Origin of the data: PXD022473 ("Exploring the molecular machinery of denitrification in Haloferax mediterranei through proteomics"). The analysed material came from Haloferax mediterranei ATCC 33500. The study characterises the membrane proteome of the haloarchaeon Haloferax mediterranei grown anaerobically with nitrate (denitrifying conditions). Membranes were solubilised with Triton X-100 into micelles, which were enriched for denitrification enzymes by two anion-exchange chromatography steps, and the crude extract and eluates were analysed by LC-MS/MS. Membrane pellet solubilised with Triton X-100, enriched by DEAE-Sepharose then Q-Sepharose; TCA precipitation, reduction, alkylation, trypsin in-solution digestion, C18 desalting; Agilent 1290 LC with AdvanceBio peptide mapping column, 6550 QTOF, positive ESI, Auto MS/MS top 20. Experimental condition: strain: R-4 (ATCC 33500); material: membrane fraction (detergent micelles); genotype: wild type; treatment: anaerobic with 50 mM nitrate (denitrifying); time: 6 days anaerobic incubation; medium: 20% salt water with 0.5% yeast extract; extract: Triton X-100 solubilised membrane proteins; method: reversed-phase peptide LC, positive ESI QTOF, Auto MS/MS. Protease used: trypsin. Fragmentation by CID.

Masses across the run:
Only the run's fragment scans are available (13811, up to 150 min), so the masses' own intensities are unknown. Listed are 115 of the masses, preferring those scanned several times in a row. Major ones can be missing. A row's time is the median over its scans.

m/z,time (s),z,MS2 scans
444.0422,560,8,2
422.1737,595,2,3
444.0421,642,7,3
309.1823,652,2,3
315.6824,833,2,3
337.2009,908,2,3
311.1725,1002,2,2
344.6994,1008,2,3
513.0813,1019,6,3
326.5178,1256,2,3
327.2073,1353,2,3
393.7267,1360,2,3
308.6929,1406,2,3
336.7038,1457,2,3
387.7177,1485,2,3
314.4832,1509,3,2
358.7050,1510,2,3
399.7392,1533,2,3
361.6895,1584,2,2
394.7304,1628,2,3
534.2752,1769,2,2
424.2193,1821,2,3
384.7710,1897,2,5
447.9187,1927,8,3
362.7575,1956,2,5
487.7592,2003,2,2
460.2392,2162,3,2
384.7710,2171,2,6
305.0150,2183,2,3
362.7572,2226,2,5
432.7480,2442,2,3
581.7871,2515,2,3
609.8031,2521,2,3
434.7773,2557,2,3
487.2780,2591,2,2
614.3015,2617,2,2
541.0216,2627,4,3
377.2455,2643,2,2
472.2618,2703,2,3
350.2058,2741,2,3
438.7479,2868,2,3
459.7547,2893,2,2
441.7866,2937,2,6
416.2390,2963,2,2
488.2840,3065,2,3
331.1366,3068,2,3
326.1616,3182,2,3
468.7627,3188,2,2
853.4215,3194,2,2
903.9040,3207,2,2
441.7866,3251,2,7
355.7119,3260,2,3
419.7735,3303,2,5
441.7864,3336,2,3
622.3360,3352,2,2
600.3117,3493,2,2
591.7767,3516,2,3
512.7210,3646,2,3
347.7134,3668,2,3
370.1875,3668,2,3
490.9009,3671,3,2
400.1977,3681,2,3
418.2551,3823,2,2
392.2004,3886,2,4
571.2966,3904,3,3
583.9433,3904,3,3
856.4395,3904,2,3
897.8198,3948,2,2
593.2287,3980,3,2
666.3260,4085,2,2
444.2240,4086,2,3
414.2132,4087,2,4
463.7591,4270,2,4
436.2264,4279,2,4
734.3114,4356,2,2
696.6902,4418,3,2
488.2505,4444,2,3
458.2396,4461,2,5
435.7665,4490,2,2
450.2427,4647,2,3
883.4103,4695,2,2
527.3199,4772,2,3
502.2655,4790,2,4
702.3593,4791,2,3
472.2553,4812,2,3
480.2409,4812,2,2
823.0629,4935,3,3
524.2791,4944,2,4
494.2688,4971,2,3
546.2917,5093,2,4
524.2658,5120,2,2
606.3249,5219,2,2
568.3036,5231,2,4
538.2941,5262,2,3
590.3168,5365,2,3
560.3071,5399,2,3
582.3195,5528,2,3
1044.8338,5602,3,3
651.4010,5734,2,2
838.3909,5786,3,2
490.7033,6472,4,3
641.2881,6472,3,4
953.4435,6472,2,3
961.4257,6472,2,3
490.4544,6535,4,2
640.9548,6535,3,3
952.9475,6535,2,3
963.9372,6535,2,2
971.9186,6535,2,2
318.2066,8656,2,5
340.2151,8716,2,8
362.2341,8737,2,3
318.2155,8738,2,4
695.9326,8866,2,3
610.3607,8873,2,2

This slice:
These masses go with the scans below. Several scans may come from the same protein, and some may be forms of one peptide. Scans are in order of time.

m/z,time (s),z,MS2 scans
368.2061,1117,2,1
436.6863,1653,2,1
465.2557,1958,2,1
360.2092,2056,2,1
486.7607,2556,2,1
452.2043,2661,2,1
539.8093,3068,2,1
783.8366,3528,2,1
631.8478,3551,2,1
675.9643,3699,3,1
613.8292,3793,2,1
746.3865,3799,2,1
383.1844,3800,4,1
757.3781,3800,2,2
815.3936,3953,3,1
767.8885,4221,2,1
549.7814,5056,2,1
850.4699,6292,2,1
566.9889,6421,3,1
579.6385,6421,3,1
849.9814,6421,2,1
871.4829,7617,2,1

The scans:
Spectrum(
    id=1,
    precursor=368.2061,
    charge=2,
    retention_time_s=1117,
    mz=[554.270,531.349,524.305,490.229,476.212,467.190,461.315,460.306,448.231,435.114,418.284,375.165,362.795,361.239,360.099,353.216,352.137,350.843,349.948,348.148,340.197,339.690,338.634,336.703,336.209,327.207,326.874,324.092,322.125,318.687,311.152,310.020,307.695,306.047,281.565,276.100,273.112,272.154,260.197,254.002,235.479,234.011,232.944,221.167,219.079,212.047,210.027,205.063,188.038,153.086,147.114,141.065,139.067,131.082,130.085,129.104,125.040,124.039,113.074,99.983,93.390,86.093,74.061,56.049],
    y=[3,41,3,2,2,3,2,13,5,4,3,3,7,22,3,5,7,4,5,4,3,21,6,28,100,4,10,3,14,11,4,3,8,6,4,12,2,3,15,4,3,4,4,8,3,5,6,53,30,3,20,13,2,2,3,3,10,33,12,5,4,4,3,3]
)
Labelled peaks:
147.114,y1 +K
260.197,y2 +L
361.239,y3 +T
460.306,y4 +V
531.349,y5 +A
339.690,y6++ +M[Oxidation]
205.063,b2 +GM[Oxidation]
276.100,b3 +A
375.165,b4 +V
476.212,b5 +T
130.085,y1-NH3
307.695,y6-CH4SO++
141.065,b2-CH4SO
74.061,Imm-T
86.093,Imm-L/I
Proposed peptide: GM[Oxidation]AVTLK - 99%
From: (4Fe-4S)-binding protein (nuoI, I3R388)

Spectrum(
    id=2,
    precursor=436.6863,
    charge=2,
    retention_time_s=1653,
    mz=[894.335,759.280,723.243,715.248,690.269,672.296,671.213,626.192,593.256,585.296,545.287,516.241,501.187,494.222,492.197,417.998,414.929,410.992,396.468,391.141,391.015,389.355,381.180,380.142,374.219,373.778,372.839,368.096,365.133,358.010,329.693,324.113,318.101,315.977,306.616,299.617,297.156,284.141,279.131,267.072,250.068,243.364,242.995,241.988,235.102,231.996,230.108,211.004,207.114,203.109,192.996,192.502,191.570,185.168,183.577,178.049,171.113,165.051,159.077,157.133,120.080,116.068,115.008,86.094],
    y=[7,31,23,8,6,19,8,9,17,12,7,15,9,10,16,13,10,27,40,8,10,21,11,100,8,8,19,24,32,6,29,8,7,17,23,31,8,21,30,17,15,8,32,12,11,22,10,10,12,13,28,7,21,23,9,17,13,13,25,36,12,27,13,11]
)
Labelled peaks: -
Proposed peptide: unassigned

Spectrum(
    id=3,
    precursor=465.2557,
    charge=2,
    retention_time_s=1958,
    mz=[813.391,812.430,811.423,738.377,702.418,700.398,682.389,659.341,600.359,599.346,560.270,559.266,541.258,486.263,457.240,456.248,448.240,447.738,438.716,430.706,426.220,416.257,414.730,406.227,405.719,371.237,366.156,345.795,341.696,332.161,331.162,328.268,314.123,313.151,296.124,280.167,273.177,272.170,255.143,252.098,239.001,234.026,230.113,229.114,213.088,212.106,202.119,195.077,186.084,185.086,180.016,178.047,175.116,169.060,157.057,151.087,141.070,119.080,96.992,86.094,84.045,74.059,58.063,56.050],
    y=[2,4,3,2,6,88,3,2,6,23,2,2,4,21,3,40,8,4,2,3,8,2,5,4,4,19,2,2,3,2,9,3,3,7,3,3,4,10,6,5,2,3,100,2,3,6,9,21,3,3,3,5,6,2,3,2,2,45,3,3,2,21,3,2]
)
Labelled peaks:
175.116,y1 +R
272.170,y2 +P
371.237,y3 +V
486.263,y4 +D
599.346,y5 +L
700.398,y6 +T
414.730,y7++ +Q
230.113,b2 +TQ
331.162,b3 +T
559.266,b5 +LD
255.143,y2-NH3
682.389,y6-H2O
341.696,y6-H2O++
811.423,y7-NH3
405.719,y7-H2O++
212.106,b2-H2O
213.088,b2-NH3
313.151,b3-H2O
541.258,b5-H2O
74.059,a1
202.119,a2
456.248,prec-H2O++
84.045,Imm-Q-NH3
86.094,Imm-L/I
Proposed peptide: TQTLDVPR - 99%
From: Phosphoesterase (hflC, I3R2N0)

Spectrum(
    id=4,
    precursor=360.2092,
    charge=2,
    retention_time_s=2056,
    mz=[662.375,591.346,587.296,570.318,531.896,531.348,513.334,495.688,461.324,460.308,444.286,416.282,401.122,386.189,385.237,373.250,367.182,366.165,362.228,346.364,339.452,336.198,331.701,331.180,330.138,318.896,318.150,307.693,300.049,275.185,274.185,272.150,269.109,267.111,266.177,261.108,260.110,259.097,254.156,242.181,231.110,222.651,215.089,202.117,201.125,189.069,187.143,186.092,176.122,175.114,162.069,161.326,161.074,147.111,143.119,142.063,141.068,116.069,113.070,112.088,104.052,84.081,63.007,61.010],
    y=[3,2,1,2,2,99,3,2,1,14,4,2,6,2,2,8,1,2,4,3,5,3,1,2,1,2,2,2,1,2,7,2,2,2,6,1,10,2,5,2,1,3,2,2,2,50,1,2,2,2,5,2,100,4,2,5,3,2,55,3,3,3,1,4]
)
Against scan 1, this peptide measures about 15.99 Da lighter. The peaks in common include that scan's y1, y4 and y5. Moved by the same mass, divided by the ion's charge: that scan's b2 to 189.069, b3 to 260.110, y6++ to 331.701.
Labelled peaks:
147.111,y1 +K
460.308,y4 +VTL
531.348,y5 +A
266.177,y5++
331.701,y6++ +M
189.069,b2 +GM
260.110,b3 +A
513.334,y5-H2O
161.074,a2
201.125,int. VT
84.081,Imm-K-NH3
104.052,Imm-M
Proposed peptide: GMAVTLK - 70%
From: (4Fe-4S)-binding protein (nuoI, I3R388), if the peptide is right

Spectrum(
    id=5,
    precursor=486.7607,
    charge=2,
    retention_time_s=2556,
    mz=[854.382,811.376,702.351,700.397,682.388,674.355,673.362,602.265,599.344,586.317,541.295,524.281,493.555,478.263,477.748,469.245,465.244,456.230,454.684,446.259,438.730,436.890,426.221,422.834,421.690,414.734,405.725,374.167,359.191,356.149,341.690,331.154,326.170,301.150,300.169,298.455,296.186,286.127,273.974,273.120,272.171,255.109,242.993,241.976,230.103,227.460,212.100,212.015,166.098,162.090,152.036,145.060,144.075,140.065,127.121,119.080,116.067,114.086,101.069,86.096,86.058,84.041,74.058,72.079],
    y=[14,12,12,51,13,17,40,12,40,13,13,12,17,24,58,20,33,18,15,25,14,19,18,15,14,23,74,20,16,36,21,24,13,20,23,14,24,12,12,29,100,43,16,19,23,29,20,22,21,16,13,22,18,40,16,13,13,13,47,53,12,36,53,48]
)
Relative to scan 3, this peptide measures about 43.01 Da heavier. Shared peaks include scan 3's y2, y5, y6 and y7++. Shifted by that mass: that scan's b2 to 273.120, b3 to 374.167.
Labelled peaks:
272.171,y2 +PR
599.344,y5 +LDV
700.397,y6 +T
414.734,y7++ +Q
145.060,b1 +[Carbamyl]-T
273.120,b2 +Q
374.167,b3 +T
682.388,y6-H2O
405.725,y7-H2O++
255.109,b2-H2O
469.245,b4-H2O
477.748,prec-H2O++
72.079,Imm-V
86.096,Imm-L/I
Proposed peptide: [Carbamyl]-TQTLDVPR - 90%
From: Phosphoesterase (hflC, I3R2N0)

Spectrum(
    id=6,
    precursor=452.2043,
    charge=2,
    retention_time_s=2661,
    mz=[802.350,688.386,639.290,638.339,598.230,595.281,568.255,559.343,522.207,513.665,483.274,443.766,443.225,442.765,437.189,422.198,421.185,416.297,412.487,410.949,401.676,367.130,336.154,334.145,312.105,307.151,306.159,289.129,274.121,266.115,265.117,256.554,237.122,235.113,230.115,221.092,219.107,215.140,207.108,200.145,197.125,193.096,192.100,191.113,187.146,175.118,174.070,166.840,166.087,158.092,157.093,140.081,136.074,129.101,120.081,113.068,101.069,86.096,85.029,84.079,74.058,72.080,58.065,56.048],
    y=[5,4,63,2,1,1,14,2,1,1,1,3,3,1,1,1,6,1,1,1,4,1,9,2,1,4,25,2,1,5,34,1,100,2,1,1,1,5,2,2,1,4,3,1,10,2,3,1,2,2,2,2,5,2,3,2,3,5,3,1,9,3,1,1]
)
Labelled peaks:
175.118,y1 +R
306.159,y2 +M
421.185,y3 +D
568.255,y4 +F
639.290,y5 +A
802.350,y6 +Y
401.676,y6++
265.117,b2 +TY
336.154,b3 +A
158.092,y1-NH3
289.129,y2-NH3
237.122,a2
120.081,Imm-F
136.074,Imm-Y
Proposed peptide: TYAFDMR - 99%
From: Phosphoesterase (hflC, I3R2N0)

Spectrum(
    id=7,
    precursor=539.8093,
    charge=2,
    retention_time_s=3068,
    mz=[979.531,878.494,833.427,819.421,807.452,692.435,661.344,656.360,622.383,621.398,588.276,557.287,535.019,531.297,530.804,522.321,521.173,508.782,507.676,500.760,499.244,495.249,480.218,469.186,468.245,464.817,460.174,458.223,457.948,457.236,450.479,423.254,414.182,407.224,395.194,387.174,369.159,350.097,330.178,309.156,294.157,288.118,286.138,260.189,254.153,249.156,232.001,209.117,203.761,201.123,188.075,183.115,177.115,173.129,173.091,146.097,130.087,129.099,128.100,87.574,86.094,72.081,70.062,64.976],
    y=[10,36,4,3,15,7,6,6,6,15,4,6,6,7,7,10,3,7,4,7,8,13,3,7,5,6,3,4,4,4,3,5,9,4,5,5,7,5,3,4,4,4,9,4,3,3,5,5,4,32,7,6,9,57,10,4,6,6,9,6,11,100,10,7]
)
Labelled peaks:
423.254,y3 +YIK
522.321,y4 +V
621.398,y5 +V
692.435,y6 +A
807.452,y7 +D
878.494,y8 +A
979.531,y9 +T
201.123,b2 +VT
458.223,b5 +ADA
557.287,b6 +V
656.360,b7 +V
819.421,b8 +Y
130.087,y1-NH3
183.115,b2-H2O
254.153,b3-H2O
173.129,a2
530.804,prec-H2O++
531.297,prec-NH3++
173.091,int. TA
286.138,int. DAV
288.118,int. TAD
72.081,Imm-V
86.094,Imm-L/I
Proposed peptide: VTADAVVYIK - 99%
From: Phosphoesterase (hflC, I3R2N0)

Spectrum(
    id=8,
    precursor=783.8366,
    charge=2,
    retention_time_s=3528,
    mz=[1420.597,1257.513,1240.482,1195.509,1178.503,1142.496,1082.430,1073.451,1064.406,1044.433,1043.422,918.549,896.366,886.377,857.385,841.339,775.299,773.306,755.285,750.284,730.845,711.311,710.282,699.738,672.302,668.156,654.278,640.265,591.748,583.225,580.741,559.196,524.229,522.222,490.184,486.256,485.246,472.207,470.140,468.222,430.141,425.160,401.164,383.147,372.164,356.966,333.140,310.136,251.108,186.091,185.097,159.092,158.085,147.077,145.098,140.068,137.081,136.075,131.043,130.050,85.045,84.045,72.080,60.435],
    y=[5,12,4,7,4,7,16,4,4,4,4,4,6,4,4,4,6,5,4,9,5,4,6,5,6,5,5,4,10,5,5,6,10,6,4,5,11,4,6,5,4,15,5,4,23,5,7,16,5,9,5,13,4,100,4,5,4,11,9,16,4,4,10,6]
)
Labelled peaks:
147.077,y1 +Q
310.136,y2 +Y
425.160,y3 +D
524.229,y4 +V
710.282,y6 +GE
896.366,y8 +GE
1082.430,y10 +GE
1195.509,y11 +I
186.091,b2 +NA
372.164,b3 +W
485.246,b4 +I
857.385,b8
1043.422,b10 +GE
1142.496,b11 +V
1257.513,b12 +D
1420.597,b13 +Y
130.050,y1-NH3
1064.406,y10-H2O
1178.503,y11-NH3
468.222,b4-NH3
654.278,b6-NH3
711.311,b7-NH3
1240.482,b12-NH3
401.164,int. GEVD
72.080,Imm-V
84.045,Imm-E-H2O
136.075,Imm-Y
159.092,Imm-W
1044.433,b10 iso1
Proposed peptide: NAWIGEGEGEVDYQ - 99%
From: (4Fe-4S)-binding protein (nuoI, I3R388)

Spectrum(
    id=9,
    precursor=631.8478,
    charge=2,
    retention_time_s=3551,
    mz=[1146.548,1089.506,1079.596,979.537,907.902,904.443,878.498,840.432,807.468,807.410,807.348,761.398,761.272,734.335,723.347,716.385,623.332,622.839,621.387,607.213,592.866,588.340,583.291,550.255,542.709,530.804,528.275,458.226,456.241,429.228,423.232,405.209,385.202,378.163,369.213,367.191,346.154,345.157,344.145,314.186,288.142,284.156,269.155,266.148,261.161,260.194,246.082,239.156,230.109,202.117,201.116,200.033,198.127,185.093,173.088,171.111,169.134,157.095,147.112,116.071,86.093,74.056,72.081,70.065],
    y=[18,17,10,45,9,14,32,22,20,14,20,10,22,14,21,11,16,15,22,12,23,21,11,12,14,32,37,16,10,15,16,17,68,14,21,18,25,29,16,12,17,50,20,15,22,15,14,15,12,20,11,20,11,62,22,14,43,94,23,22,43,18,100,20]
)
Against scan 7, this peptide measures about 184.08 Da heavier. Shared peaks include that scan's y5, y7, y8 and y9. Moved by the same mass: scan 7's b2 to 385.202 (b4 here), b7 to 840.432 (b9 here).
Labelled peaks:
147.112,y1 +K
260.194,y2 +I
621.387,y5 +VVY
807.468,y7 +DA
878.498,y8 +A
979.537,y9 +T
588.340,y11++ +PV
185.093,b2 +SP
284.156,b3 +V
385.202,b4 +T
456.241,b5 +A
840.432,b9
530.804,y10-H2O++
266.148,b3-H2O
367.191,b4-H2O
723.347,b8-H2O
157.095,a2
622.839,prec-H2O++
623.332,prec-NH3++
171.111,int. AV
369.213,int. PVTA
70.065,Imm-P
72.081,Imm-V
86.093,Imm-L/I
Proposed peptide: SPVTADAVVYIK - 99%
From: Phosphoesterase (hflC, I3R2N0)

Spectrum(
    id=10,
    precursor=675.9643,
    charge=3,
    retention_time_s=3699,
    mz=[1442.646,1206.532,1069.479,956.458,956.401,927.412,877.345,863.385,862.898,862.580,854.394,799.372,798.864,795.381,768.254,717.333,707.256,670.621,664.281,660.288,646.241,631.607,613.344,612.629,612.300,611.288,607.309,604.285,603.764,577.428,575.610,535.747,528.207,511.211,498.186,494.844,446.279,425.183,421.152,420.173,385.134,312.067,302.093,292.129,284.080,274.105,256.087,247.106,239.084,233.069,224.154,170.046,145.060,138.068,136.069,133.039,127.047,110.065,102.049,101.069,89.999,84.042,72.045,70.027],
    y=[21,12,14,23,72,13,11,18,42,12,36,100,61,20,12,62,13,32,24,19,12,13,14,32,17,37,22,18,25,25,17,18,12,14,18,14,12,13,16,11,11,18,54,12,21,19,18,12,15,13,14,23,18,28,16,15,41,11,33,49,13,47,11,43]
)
Labelled peaks:
611.288,y4
956.401,y7 +GQC[Carbamidomethyl]
1069.479,y8 +I
1206.532,y9 +H
603.764,y9++
717.333,y11++ +NL
798.864,y12++ +Y
862.898,y13++ +Q
927.412,y14++ +E
302.093,b3 +N[Deamidated]GE
707.256,b6 +QYN
535.747,b9++ +LHI
284.080,b3-H2O
145.060,a2
274.105,a3
84.042,Imm-E-H2O
101.069,Imm-Q
799.372,y12++ iso1
Proposed peptide: N[Deamidated]GEQYNLHIGQC[Carbamidomethyl]IYC[Carbamidomethyl]R - 98%
From: (4Fe-4S)-binding protein (nuoI, I3R388)

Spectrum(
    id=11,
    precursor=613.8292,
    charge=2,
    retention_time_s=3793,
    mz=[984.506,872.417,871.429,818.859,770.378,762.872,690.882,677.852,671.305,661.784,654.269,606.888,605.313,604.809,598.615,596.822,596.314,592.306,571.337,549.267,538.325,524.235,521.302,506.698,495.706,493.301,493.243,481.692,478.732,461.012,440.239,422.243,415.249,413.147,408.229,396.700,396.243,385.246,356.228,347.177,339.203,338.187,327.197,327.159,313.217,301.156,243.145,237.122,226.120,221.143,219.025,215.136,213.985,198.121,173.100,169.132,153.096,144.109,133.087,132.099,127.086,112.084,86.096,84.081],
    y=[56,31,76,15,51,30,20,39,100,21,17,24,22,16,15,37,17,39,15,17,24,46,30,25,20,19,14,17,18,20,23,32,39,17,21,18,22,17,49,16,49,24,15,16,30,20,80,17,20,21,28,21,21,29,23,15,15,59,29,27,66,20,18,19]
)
Labelled peaks:
338.187,y2 +YR
671.305,y5 +FGE
770.378,y6 +V
871.429,y7 +T
984.506,y8 +L
243.145,b2 +K[Carbamyl]A
356.228,b3 +L
327.159,y5-H2O++
226.120,b2-NH3
339.203,b3-NH3
538.325,b5-H2O
605.313,prec-NH3++
86.096,Imm-L/I
Proposed peptide: K[Carbamyl]ALTVFGEYR - 90%
From: Phosphoesterase (hflC, I3R2N0)

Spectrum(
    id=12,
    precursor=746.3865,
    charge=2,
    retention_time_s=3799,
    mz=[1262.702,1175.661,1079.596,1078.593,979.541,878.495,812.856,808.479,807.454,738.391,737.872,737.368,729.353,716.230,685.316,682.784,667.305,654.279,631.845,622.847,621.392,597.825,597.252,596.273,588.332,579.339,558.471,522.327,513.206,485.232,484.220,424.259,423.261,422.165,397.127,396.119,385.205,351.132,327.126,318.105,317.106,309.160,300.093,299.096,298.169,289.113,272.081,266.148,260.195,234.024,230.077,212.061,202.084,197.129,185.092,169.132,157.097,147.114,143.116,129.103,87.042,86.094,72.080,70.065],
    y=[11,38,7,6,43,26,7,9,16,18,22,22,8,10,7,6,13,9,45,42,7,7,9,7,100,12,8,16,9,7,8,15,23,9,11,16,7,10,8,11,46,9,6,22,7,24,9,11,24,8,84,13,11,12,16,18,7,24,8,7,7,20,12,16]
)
Relative to scan 9, this peptide measures about 229.08 Da heavier. Recurring here: scan 9's y1, y2, y5, y7, y8, y9 and y11++. Moved by the same mass: that scan's b5 to 685.316 (b7 here).
Labelled peaks:
147.114,y1 +K
260.195,y2 +I
423.261,y3 +Y
522.327,y4 +V
621.392,y5 +V
807.454,y7 +DA
878.495,y8 +A
979.541,y9 +T
1078.593,y10 +V
1175.661,y11 +P
588.332,y11++
1262.702,y12 +S
631.845,y12++
230.077,b2 +DN
317.106,b3 +S
685.316,b7
129.103,y1-H2O
579.339,y11-H2O++
622.847,y12-H2O++
299.096,b3-H2O
596.273,b6-H2O
597.252,b6-NH3
667.305,b7-H2O
202.084,a2
289.113,a3
737.872,prec-NH3++
157.097,int. SP-CO
169.132,int. PV-CO
185.092,int. SP
197.129,int. PV
385.205,int. SPVT
70.065,Imm-P
72.080,Imm-V
86.094,Imm-L/I
1079.596,y10 iso1
Proposed peptide: DNSPVTADAVVYIK - 99%
From: Phosphoesterase (hflC, I3R2N0)

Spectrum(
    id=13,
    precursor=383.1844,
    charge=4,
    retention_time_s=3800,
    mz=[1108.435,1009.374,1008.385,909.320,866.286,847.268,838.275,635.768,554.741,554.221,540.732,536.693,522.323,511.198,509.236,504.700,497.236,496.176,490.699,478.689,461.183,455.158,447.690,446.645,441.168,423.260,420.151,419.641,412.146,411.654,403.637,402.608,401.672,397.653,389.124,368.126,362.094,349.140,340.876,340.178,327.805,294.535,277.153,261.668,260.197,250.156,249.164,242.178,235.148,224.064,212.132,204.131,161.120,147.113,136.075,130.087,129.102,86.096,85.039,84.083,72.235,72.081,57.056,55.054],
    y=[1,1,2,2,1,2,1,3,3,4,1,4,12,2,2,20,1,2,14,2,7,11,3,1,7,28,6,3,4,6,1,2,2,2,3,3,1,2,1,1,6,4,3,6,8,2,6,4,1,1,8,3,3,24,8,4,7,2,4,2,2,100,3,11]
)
Labelled peaks:
147.113,y1 +K
260.197,y2 +I
423.260,y3 +Y
212.132,y3++
522.323,y4 +V
261.668,y4++
838.275,b8
909.320,b9 +A
1008.385,b10 +V
129.102,y1-H2O
130.087,y1-NH3
277.153,int. YI
72.081,Imm-V
86.096,Imm-L/I
136.075,Imm-Y
Proposed peptide: DNSPVTADAVVYIK + a calcium ion in place of two protons (+37.947 Da) (site open) - 40%
From: Phosphoesterase (hflC, I3R2N0), if the peptide is right

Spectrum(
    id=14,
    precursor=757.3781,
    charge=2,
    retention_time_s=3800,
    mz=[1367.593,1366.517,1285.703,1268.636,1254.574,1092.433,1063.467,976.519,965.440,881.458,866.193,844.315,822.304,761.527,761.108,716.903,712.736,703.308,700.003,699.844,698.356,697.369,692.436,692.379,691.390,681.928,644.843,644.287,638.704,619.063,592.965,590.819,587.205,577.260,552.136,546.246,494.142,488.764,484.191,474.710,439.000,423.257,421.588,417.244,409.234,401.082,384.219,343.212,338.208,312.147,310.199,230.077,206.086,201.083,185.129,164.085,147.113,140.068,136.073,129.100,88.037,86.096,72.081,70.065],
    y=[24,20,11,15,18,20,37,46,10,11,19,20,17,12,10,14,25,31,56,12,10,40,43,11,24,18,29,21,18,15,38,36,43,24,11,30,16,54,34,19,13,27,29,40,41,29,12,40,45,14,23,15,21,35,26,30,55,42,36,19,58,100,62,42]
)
Labelled peaks: -
Proposed peptide: no peptide assigned

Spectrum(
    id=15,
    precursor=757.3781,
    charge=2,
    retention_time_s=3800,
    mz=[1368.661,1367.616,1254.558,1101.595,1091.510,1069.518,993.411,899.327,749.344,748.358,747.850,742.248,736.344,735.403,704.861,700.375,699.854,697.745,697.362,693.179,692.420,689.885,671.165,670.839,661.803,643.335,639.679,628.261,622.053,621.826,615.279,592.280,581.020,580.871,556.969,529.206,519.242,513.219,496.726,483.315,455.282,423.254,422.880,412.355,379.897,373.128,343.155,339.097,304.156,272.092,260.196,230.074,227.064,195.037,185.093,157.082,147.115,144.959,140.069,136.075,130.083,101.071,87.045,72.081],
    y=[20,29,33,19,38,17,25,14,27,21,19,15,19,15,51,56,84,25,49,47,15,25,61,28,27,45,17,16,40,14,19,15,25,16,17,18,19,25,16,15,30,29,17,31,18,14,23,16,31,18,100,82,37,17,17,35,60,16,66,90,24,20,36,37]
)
Labelled peaks: -
Proposed peptide: unidentified

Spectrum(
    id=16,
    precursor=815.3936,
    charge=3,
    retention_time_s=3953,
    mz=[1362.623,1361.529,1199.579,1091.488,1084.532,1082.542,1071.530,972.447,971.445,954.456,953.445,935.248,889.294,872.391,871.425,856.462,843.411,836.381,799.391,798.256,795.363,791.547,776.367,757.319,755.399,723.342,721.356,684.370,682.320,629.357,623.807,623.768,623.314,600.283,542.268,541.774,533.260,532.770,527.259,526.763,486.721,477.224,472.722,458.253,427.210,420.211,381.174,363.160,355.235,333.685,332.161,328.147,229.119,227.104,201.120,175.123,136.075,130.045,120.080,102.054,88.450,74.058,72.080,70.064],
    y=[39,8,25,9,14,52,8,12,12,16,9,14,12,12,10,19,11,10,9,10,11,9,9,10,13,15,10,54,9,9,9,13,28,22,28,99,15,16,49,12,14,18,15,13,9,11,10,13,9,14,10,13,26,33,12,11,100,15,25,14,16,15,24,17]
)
Labelled peaks:
684.370,y6
755.399,y7 +A
856.462,y8 +T
1082.542,y10 +PE
541.774,y10++
623.314,y11++ +Y
723.342,b7
971.445,b9 +FT
1199.579,b11 +VE
600.283,b11++
1362.623,b12 +Y
333.685,y6-H2O++
420.211,y8-NH3++
532.770,y10-H2O++
533.260,y10-NH3++
953.445,b9-H2O
477.224,b9-H2O++
526.763,b10-H2O++
527.259,b10-NH3++
836.381,b15-H2O++
872.391,b16-NH3++
201.120,int. TV
227.104,int. PE
229.119,int. LD
328.147,int. PET
70.064,Imm-P
72.080,Imm-V
74.058,Imm-T
102.054,Imm-E
120.080,Imm-F
136.075,Imm-Y
972.447,b9 iso1
Proposed peptide: HALDGQTFTVEYPETAPEVSPR - 90%
From: (4Fe-4S)-binding protein (nuoI, I3R388)

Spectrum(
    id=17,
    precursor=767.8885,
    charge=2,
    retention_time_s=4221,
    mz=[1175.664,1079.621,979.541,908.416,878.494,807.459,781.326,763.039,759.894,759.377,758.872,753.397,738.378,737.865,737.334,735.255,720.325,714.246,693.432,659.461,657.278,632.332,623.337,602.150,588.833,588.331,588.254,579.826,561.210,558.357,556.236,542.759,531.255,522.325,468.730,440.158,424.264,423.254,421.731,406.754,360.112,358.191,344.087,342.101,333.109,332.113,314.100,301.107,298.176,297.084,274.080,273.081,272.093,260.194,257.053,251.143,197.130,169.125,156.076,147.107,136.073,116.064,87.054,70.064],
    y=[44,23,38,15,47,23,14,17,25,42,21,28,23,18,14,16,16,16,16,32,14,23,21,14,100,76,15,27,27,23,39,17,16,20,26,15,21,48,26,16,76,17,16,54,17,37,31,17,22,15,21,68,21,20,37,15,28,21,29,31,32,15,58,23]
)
Against scan 12, this peptide measures about 43.00 Da heavier. The peaks in common include that scan's y2, y3, y4, y7, y8, y9, y11 and y11++. Moved by the same mass: that scan's b2 to 273.081, b3 to 360.112.
Labelled peaks:
260.194,y2 +IK
423.254,y3 +Y
522.325,y4 +V
807.459,y7 +DAV
878.494,y8 +A
979.541,y9 +T
1175.664,y11 +PV
588.331,y11++
273.081,b2 +[Carbamyl]-DN
360.112,b3 +S
556.236,b5 +PV
657.278,b6 +T
579.826,y11-NH3++
623.337,y12-NH3++
342.101,b3-H2O
332.113,a3
758.872,prec-H2O++
759.377,prec-NH3++
298.176,int. PVT
70.064,Imm-P
87.054,Imm-N
136.073,Imm-Y
588.833,y11++ iso1
Proposed peptide: [Carbamyl]-DNSPVTADAVVYIK - 90%
From: Phosphoesterase (hflC, I3R2N0)

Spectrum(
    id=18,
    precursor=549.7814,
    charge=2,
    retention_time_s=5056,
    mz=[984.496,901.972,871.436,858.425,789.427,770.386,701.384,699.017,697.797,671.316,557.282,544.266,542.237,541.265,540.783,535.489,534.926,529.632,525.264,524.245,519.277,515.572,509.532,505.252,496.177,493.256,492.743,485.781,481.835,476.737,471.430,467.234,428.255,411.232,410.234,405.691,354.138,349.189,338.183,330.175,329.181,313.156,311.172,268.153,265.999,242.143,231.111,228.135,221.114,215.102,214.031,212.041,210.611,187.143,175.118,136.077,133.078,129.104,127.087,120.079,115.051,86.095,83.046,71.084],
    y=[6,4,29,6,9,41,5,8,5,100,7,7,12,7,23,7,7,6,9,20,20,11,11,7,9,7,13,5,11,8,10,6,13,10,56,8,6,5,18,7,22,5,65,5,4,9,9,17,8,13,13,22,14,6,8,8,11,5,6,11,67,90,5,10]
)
Relative to scan 11, the neutral mass is about 128.10 Da lighter. Shared peaks include scan 11's y2, y5, y6, y7 and y8. Moved by the same mass: that scan's b2 to 115.051 (b1 here), b3 to 228.135 (b2 here).
Labelled peaks:
175.118,y1 +R
338.183,y2 +Y
467.234,y3 +E
524.245,y4 +G
671.316,y5 +F
770.386,y6 +V
871.436,y7 +T
984.496,y8 +L
115.051,b1 +[Carbamyl]-A
228.135,b2 +L
329.181,b3 +T
428.255,b4 +V
311.172,b3-H2O
410.234,b4-H2O
540.783,prec-H2O++
541.265,prec-NH3++
86.095,Imm-L/I
120.079,Imm-F
136.077,Imm-Y
Proposed peptide: [Carbamyl]-ALTVFGEYR - 90%
From: Phosphoesterase (hflC, I3R2N0)

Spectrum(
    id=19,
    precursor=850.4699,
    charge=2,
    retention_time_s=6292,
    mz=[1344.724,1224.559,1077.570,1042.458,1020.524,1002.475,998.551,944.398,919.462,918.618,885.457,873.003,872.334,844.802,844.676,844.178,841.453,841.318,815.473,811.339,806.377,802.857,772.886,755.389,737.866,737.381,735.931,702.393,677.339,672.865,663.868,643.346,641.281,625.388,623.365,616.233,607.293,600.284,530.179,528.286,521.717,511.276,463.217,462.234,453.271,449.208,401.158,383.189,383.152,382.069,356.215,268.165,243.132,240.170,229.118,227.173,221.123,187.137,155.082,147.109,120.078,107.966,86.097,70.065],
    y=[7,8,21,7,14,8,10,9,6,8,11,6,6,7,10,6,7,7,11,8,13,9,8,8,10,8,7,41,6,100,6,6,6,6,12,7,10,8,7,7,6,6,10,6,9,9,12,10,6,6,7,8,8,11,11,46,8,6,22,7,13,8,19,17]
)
Labelled peaks:
702.393,y6
815.473,y7 +I
1077.570,y9 +N[Deamidated]F
1344.724,y12 +PGI
672.865,y12++
737.381,y13++ +E
227.173,b2 +LL
356.215,b3 +E
453.271,b4 +P
623.365,b6 +GI
885.457,b8 +N[Deamidated]F
998.551,b9 +I
663.868,y12-H2O++
841.453,prec-H2O++
155.082,int. PG
229.118,int. IN[Deamidated]
243.132,int. LE
268.165,int. PGI
383.189,int. PGIN[Deamidated]
643.346,int. PGIN[Deamidated]FI
70.065,Imm-P
86.097,Imm-L/I
120.078,Imm-F
Proposed peptide: LLEPGIN[Deamidated]FIPPFVSR - 60%
From: Phosphoesterase (hflC, I3R2N0), if the peptide is right

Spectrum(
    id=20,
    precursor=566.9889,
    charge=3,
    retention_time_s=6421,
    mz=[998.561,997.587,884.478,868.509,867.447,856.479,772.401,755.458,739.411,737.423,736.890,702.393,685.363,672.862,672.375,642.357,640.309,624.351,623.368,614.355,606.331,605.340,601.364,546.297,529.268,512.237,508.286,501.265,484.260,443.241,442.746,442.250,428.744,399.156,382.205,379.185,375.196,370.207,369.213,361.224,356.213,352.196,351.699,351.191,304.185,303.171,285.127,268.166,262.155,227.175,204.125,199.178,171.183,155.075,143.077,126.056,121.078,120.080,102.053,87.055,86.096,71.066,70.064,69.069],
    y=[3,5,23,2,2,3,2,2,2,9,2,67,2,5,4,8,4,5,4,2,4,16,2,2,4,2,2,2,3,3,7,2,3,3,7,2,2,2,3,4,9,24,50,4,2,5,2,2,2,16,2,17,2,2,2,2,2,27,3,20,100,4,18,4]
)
Labelled peaks:
262.155,y2 +SR
361.224,y3 +V
508.286,y4 +F
605.340,y5 +P
303.171,y5++
702.393,y6 +P
351.699,y6++
672.375,y12++
736.890,y13++ +E
227.175,b2 +LL
356.213,b3 +E
623.368,b6 +PGI
737.423,b7 +N
884.478,b8 +F
997.587,b9 +I
685.363,y6-NH3
867.447,b8-NH3
199.178,a2
268.166,int. PGI
382.205,int. PGIN
642.357,int. PGINFI
70.064,Imm-P
86.096,Imm-L/I
87.055,Imm-N
102.053,Imm-E
120.080,Imm-F
Proposed peptide: LLEPGINFIPPFVSR - 99%
From: Phosphoesterase (hflC, I3R2N0)

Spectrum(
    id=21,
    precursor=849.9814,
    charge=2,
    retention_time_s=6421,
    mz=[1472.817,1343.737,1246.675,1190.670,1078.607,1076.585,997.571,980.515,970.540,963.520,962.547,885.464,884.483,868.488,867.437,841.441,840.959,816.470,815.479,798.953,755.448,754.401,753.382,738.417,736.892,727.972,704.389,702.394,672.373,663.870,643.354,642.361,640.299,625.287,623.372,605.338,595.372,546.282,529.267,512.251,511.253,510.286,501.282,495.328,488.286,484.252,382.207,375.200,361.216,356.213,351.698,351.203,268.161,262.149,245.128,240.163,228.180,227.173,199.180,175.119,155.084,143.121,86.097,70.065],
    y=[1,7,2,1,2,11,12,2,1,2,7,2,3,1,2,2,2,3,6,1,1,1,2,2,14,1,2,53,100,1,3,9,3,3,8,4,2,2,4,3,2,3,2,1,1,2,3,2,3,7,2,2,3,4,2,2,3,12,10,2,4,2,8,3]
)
The same neutral mass as scan 20, in a different charge state and at about the same time. Recurring here: scan 20's b8, b9, y2, y3, y5, y6, y12++ and y13++.
Labelled peaks:
175.119,y1 +R
262.149,y2 +S
361.216,y3 +V
605.338,y5 +PF
702.394,y6 +P
815.479,y7 +I
962.547,y8 +F
1076.585,y9 +N
1246.675,y11 +GI
1343.737,y12 +P
672.373,y12++
1472.817,y13 +E
736.892,y13++
227.173,b2 +LL
356.213,b3 +E
510.286,b5 +PG
623.372,b6 +I
884.483,b8 +NF
997.571,b9 +I
245.128,y2-NH3
663.870,y12-NH3++
199.180,a2
840.959,prec-H2O++
268.161,int. PGI
375.200,int. INF
382.207,int. PGIN
488.286,int. INFI
642.361,int. PGINFI
70.065,Imm-P
86.097,Imm-L/I
Proposed peptide: LLEPGINFIPPFVSR - 99%
From: Phosphoesterase (hflC, I3R2N0)

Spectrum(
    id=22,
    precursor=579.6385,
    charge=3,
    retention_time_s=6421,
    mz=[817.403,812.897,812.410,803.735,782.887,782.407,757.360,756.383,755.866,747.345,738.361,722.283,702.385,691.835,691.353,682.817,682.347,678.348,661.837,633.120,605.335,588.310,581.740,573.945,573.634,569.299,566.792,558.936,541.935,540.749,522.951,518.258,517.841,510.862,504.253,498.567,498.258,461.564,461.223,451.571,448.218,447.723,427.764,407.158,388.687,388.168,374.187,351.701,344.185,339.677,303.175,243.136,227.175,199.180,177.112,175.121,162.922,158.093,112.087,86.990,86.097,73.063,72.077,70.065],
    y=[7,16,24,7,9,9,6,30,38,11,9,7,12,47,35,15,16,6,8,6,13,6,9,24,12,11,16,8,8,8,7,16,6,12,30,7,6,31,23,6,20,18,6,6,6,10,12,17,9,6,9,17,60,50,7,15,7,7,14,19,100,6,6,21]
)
Labelled peaks:
175.121,y1 +R
605.335,y5
303.175,y5++
702.385,y6 +P
351.701,y6++
755.866,y13++
812.410,y14++ +L
227.175,b2 +LL
158.093,y1-NH3
588.310,y5-NH3
747.345,y13-NH3++
757.360,b7-H2O
199.180,a2
573.634,prec-H2O+++
70.065,Imm-P
86.097,Imm-L/I
112.087,Imm-R-NH3
Proposed peptide: LLEPGINFIPPFVSR, carrying a calcium ion in place of two protons (+37.947 Da) at an undetermined site - 40%
From: Phosphoesterase (hflC, I3R2N0), if the peptide is right

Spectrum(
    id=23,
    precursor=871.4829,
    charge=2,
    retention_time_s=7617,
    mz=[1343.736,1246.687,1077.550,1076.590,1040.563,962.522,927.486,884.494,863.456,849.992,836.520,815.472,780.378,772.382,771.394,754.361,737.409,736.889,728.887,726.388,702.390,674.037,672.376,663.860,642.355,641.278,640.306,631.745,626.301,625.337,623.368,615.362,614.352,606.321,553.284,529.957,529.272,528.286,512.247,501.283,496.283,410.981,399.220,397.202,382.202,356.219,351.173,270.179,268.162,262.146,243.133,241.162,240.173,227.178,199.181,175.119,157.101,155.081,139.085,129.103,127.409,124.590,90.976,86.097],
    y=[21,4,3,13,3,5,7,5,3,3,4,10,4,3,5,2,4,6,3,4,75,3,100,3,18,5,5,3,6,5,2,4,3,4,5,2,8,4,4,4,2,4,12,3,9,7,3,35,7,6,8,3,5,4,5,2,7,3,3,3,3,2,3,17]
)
Compared with scan 21, this peptide measures about 43.00 Da heavier. Recurring here: scan 21's y2, y6, y7, y9, y11, y12, y12++ and y13++. Shifted by that mass: that scan's b2 to 270.179, b3 to 399.220, b5 to 553.284, b8 to 927.486, b9 to 1040.563.
Labelled peaks:
175.119,y1 +R
262.146,y2 +S
702.390,y6
815.472,y7 +I
962.522,y8 +F
1076.590,y9 +N
1246.687,y11 +GI
1343.736,y12 +P
672.376,y12++
736.889,y13++ +E
270.179,b2 +[Carbamyl]-LL
399.220,b3 +E
496.283,b4 +P
553.284,b5 +G
927.486,b8 +INF
1040.563,b9 +I
663.860,y12-NH3++
129.103,a1
155.081,int. PG
243.133,int. LE
268.162,int. PGI
397.202,int. LEPG
529.272,int. PGINF
642.355,int. PGINFI
86.097,Imm-L/I
Proposed peptide: [Carbamyl]-LLEPGINFIPPFVSR - 85%
From: Phosphoesterase (hflC, I3R2N0)

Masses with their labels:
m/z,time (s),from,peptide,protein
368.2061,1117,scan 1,GM[Oxidation]AVTLK,nuoI
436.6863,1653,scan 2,not assigned,-
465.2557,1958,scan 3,TQTLDVPR,hflC
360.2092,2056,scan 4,GMAVTLK (uncertain),"nuoI, if the peptide is right"
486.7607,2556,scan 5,[Carbamyl]-TQTLDVPR,hflC
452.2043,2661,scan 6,TYAFDMR,hflC
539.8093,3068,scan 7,VTADAVVYIK,hflC
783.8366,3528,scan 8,NAWIGEGEGEVDYQ,nuoI
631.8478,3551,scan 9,SPVTADAVVYIK,hflC
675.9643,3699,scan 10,N[Deamidated]GEQYNLHIGQC[Carbamidomethyl]IYC[Carbamidomethyl]R,nuoI
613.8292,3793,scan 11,K[Carbamyl]ALTVFGEYR,hflC
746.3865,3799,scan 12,DNSPVTADAVVYIK,hflC
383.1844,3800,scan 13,"DNSPVTADAVVYIK and a calcium ion in place of two protons (+37.947 Da), position not fixed by the fragments (only a guess)","hflC, if the peptide is right"
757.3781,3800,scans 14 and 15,not assigned,-
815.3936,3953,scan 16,HALDGQTFTVEYPETAPEVSPR,nuoI
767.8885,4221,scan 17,[Carbamyl]-DNSPVTADAVVYIK,hflC
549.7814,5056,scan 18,[Carbamyl]-ALTVFGEYR,hflC
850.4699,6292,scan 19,LLEPGIN[Deamidated]FIPPFVSR (uncertain),"hflC, if the peptide is right"
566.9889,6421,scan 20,LLEPGINFIPPFVSR,hflC
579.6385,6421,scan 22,LLEPGINFIPPFVSR with a calcium ion in place of two protons (+37.947 Da) (unlocalised) (only a guess),"hflC, if the peptide is right"
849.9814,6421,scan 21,LLEPGINFIPPFVSR,hflC
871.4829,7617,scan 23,[Carbamyl]-LLEPGINFIPPFVSR,hflC

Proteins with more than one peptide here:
- Scans 1, 8, 10 and 16: 4 peptides of (4Fe-4S)-binding protein (nuoI, I3R388). These scans cover residues 7-35, 71-86 and 140-153 of its 153 residues. Scan 4 may belong here too.
- Scans 3, 5, 6, 7, 9, 11, 12, 17, 18, 20, 21 and 23: 8 peptides of Phosphoesterase (hflC, I3R2N0). These scans cover residues 42-51, 53-82 and 89-102 of its 426 residues. Scans 13, 19 and 22 may belong here too.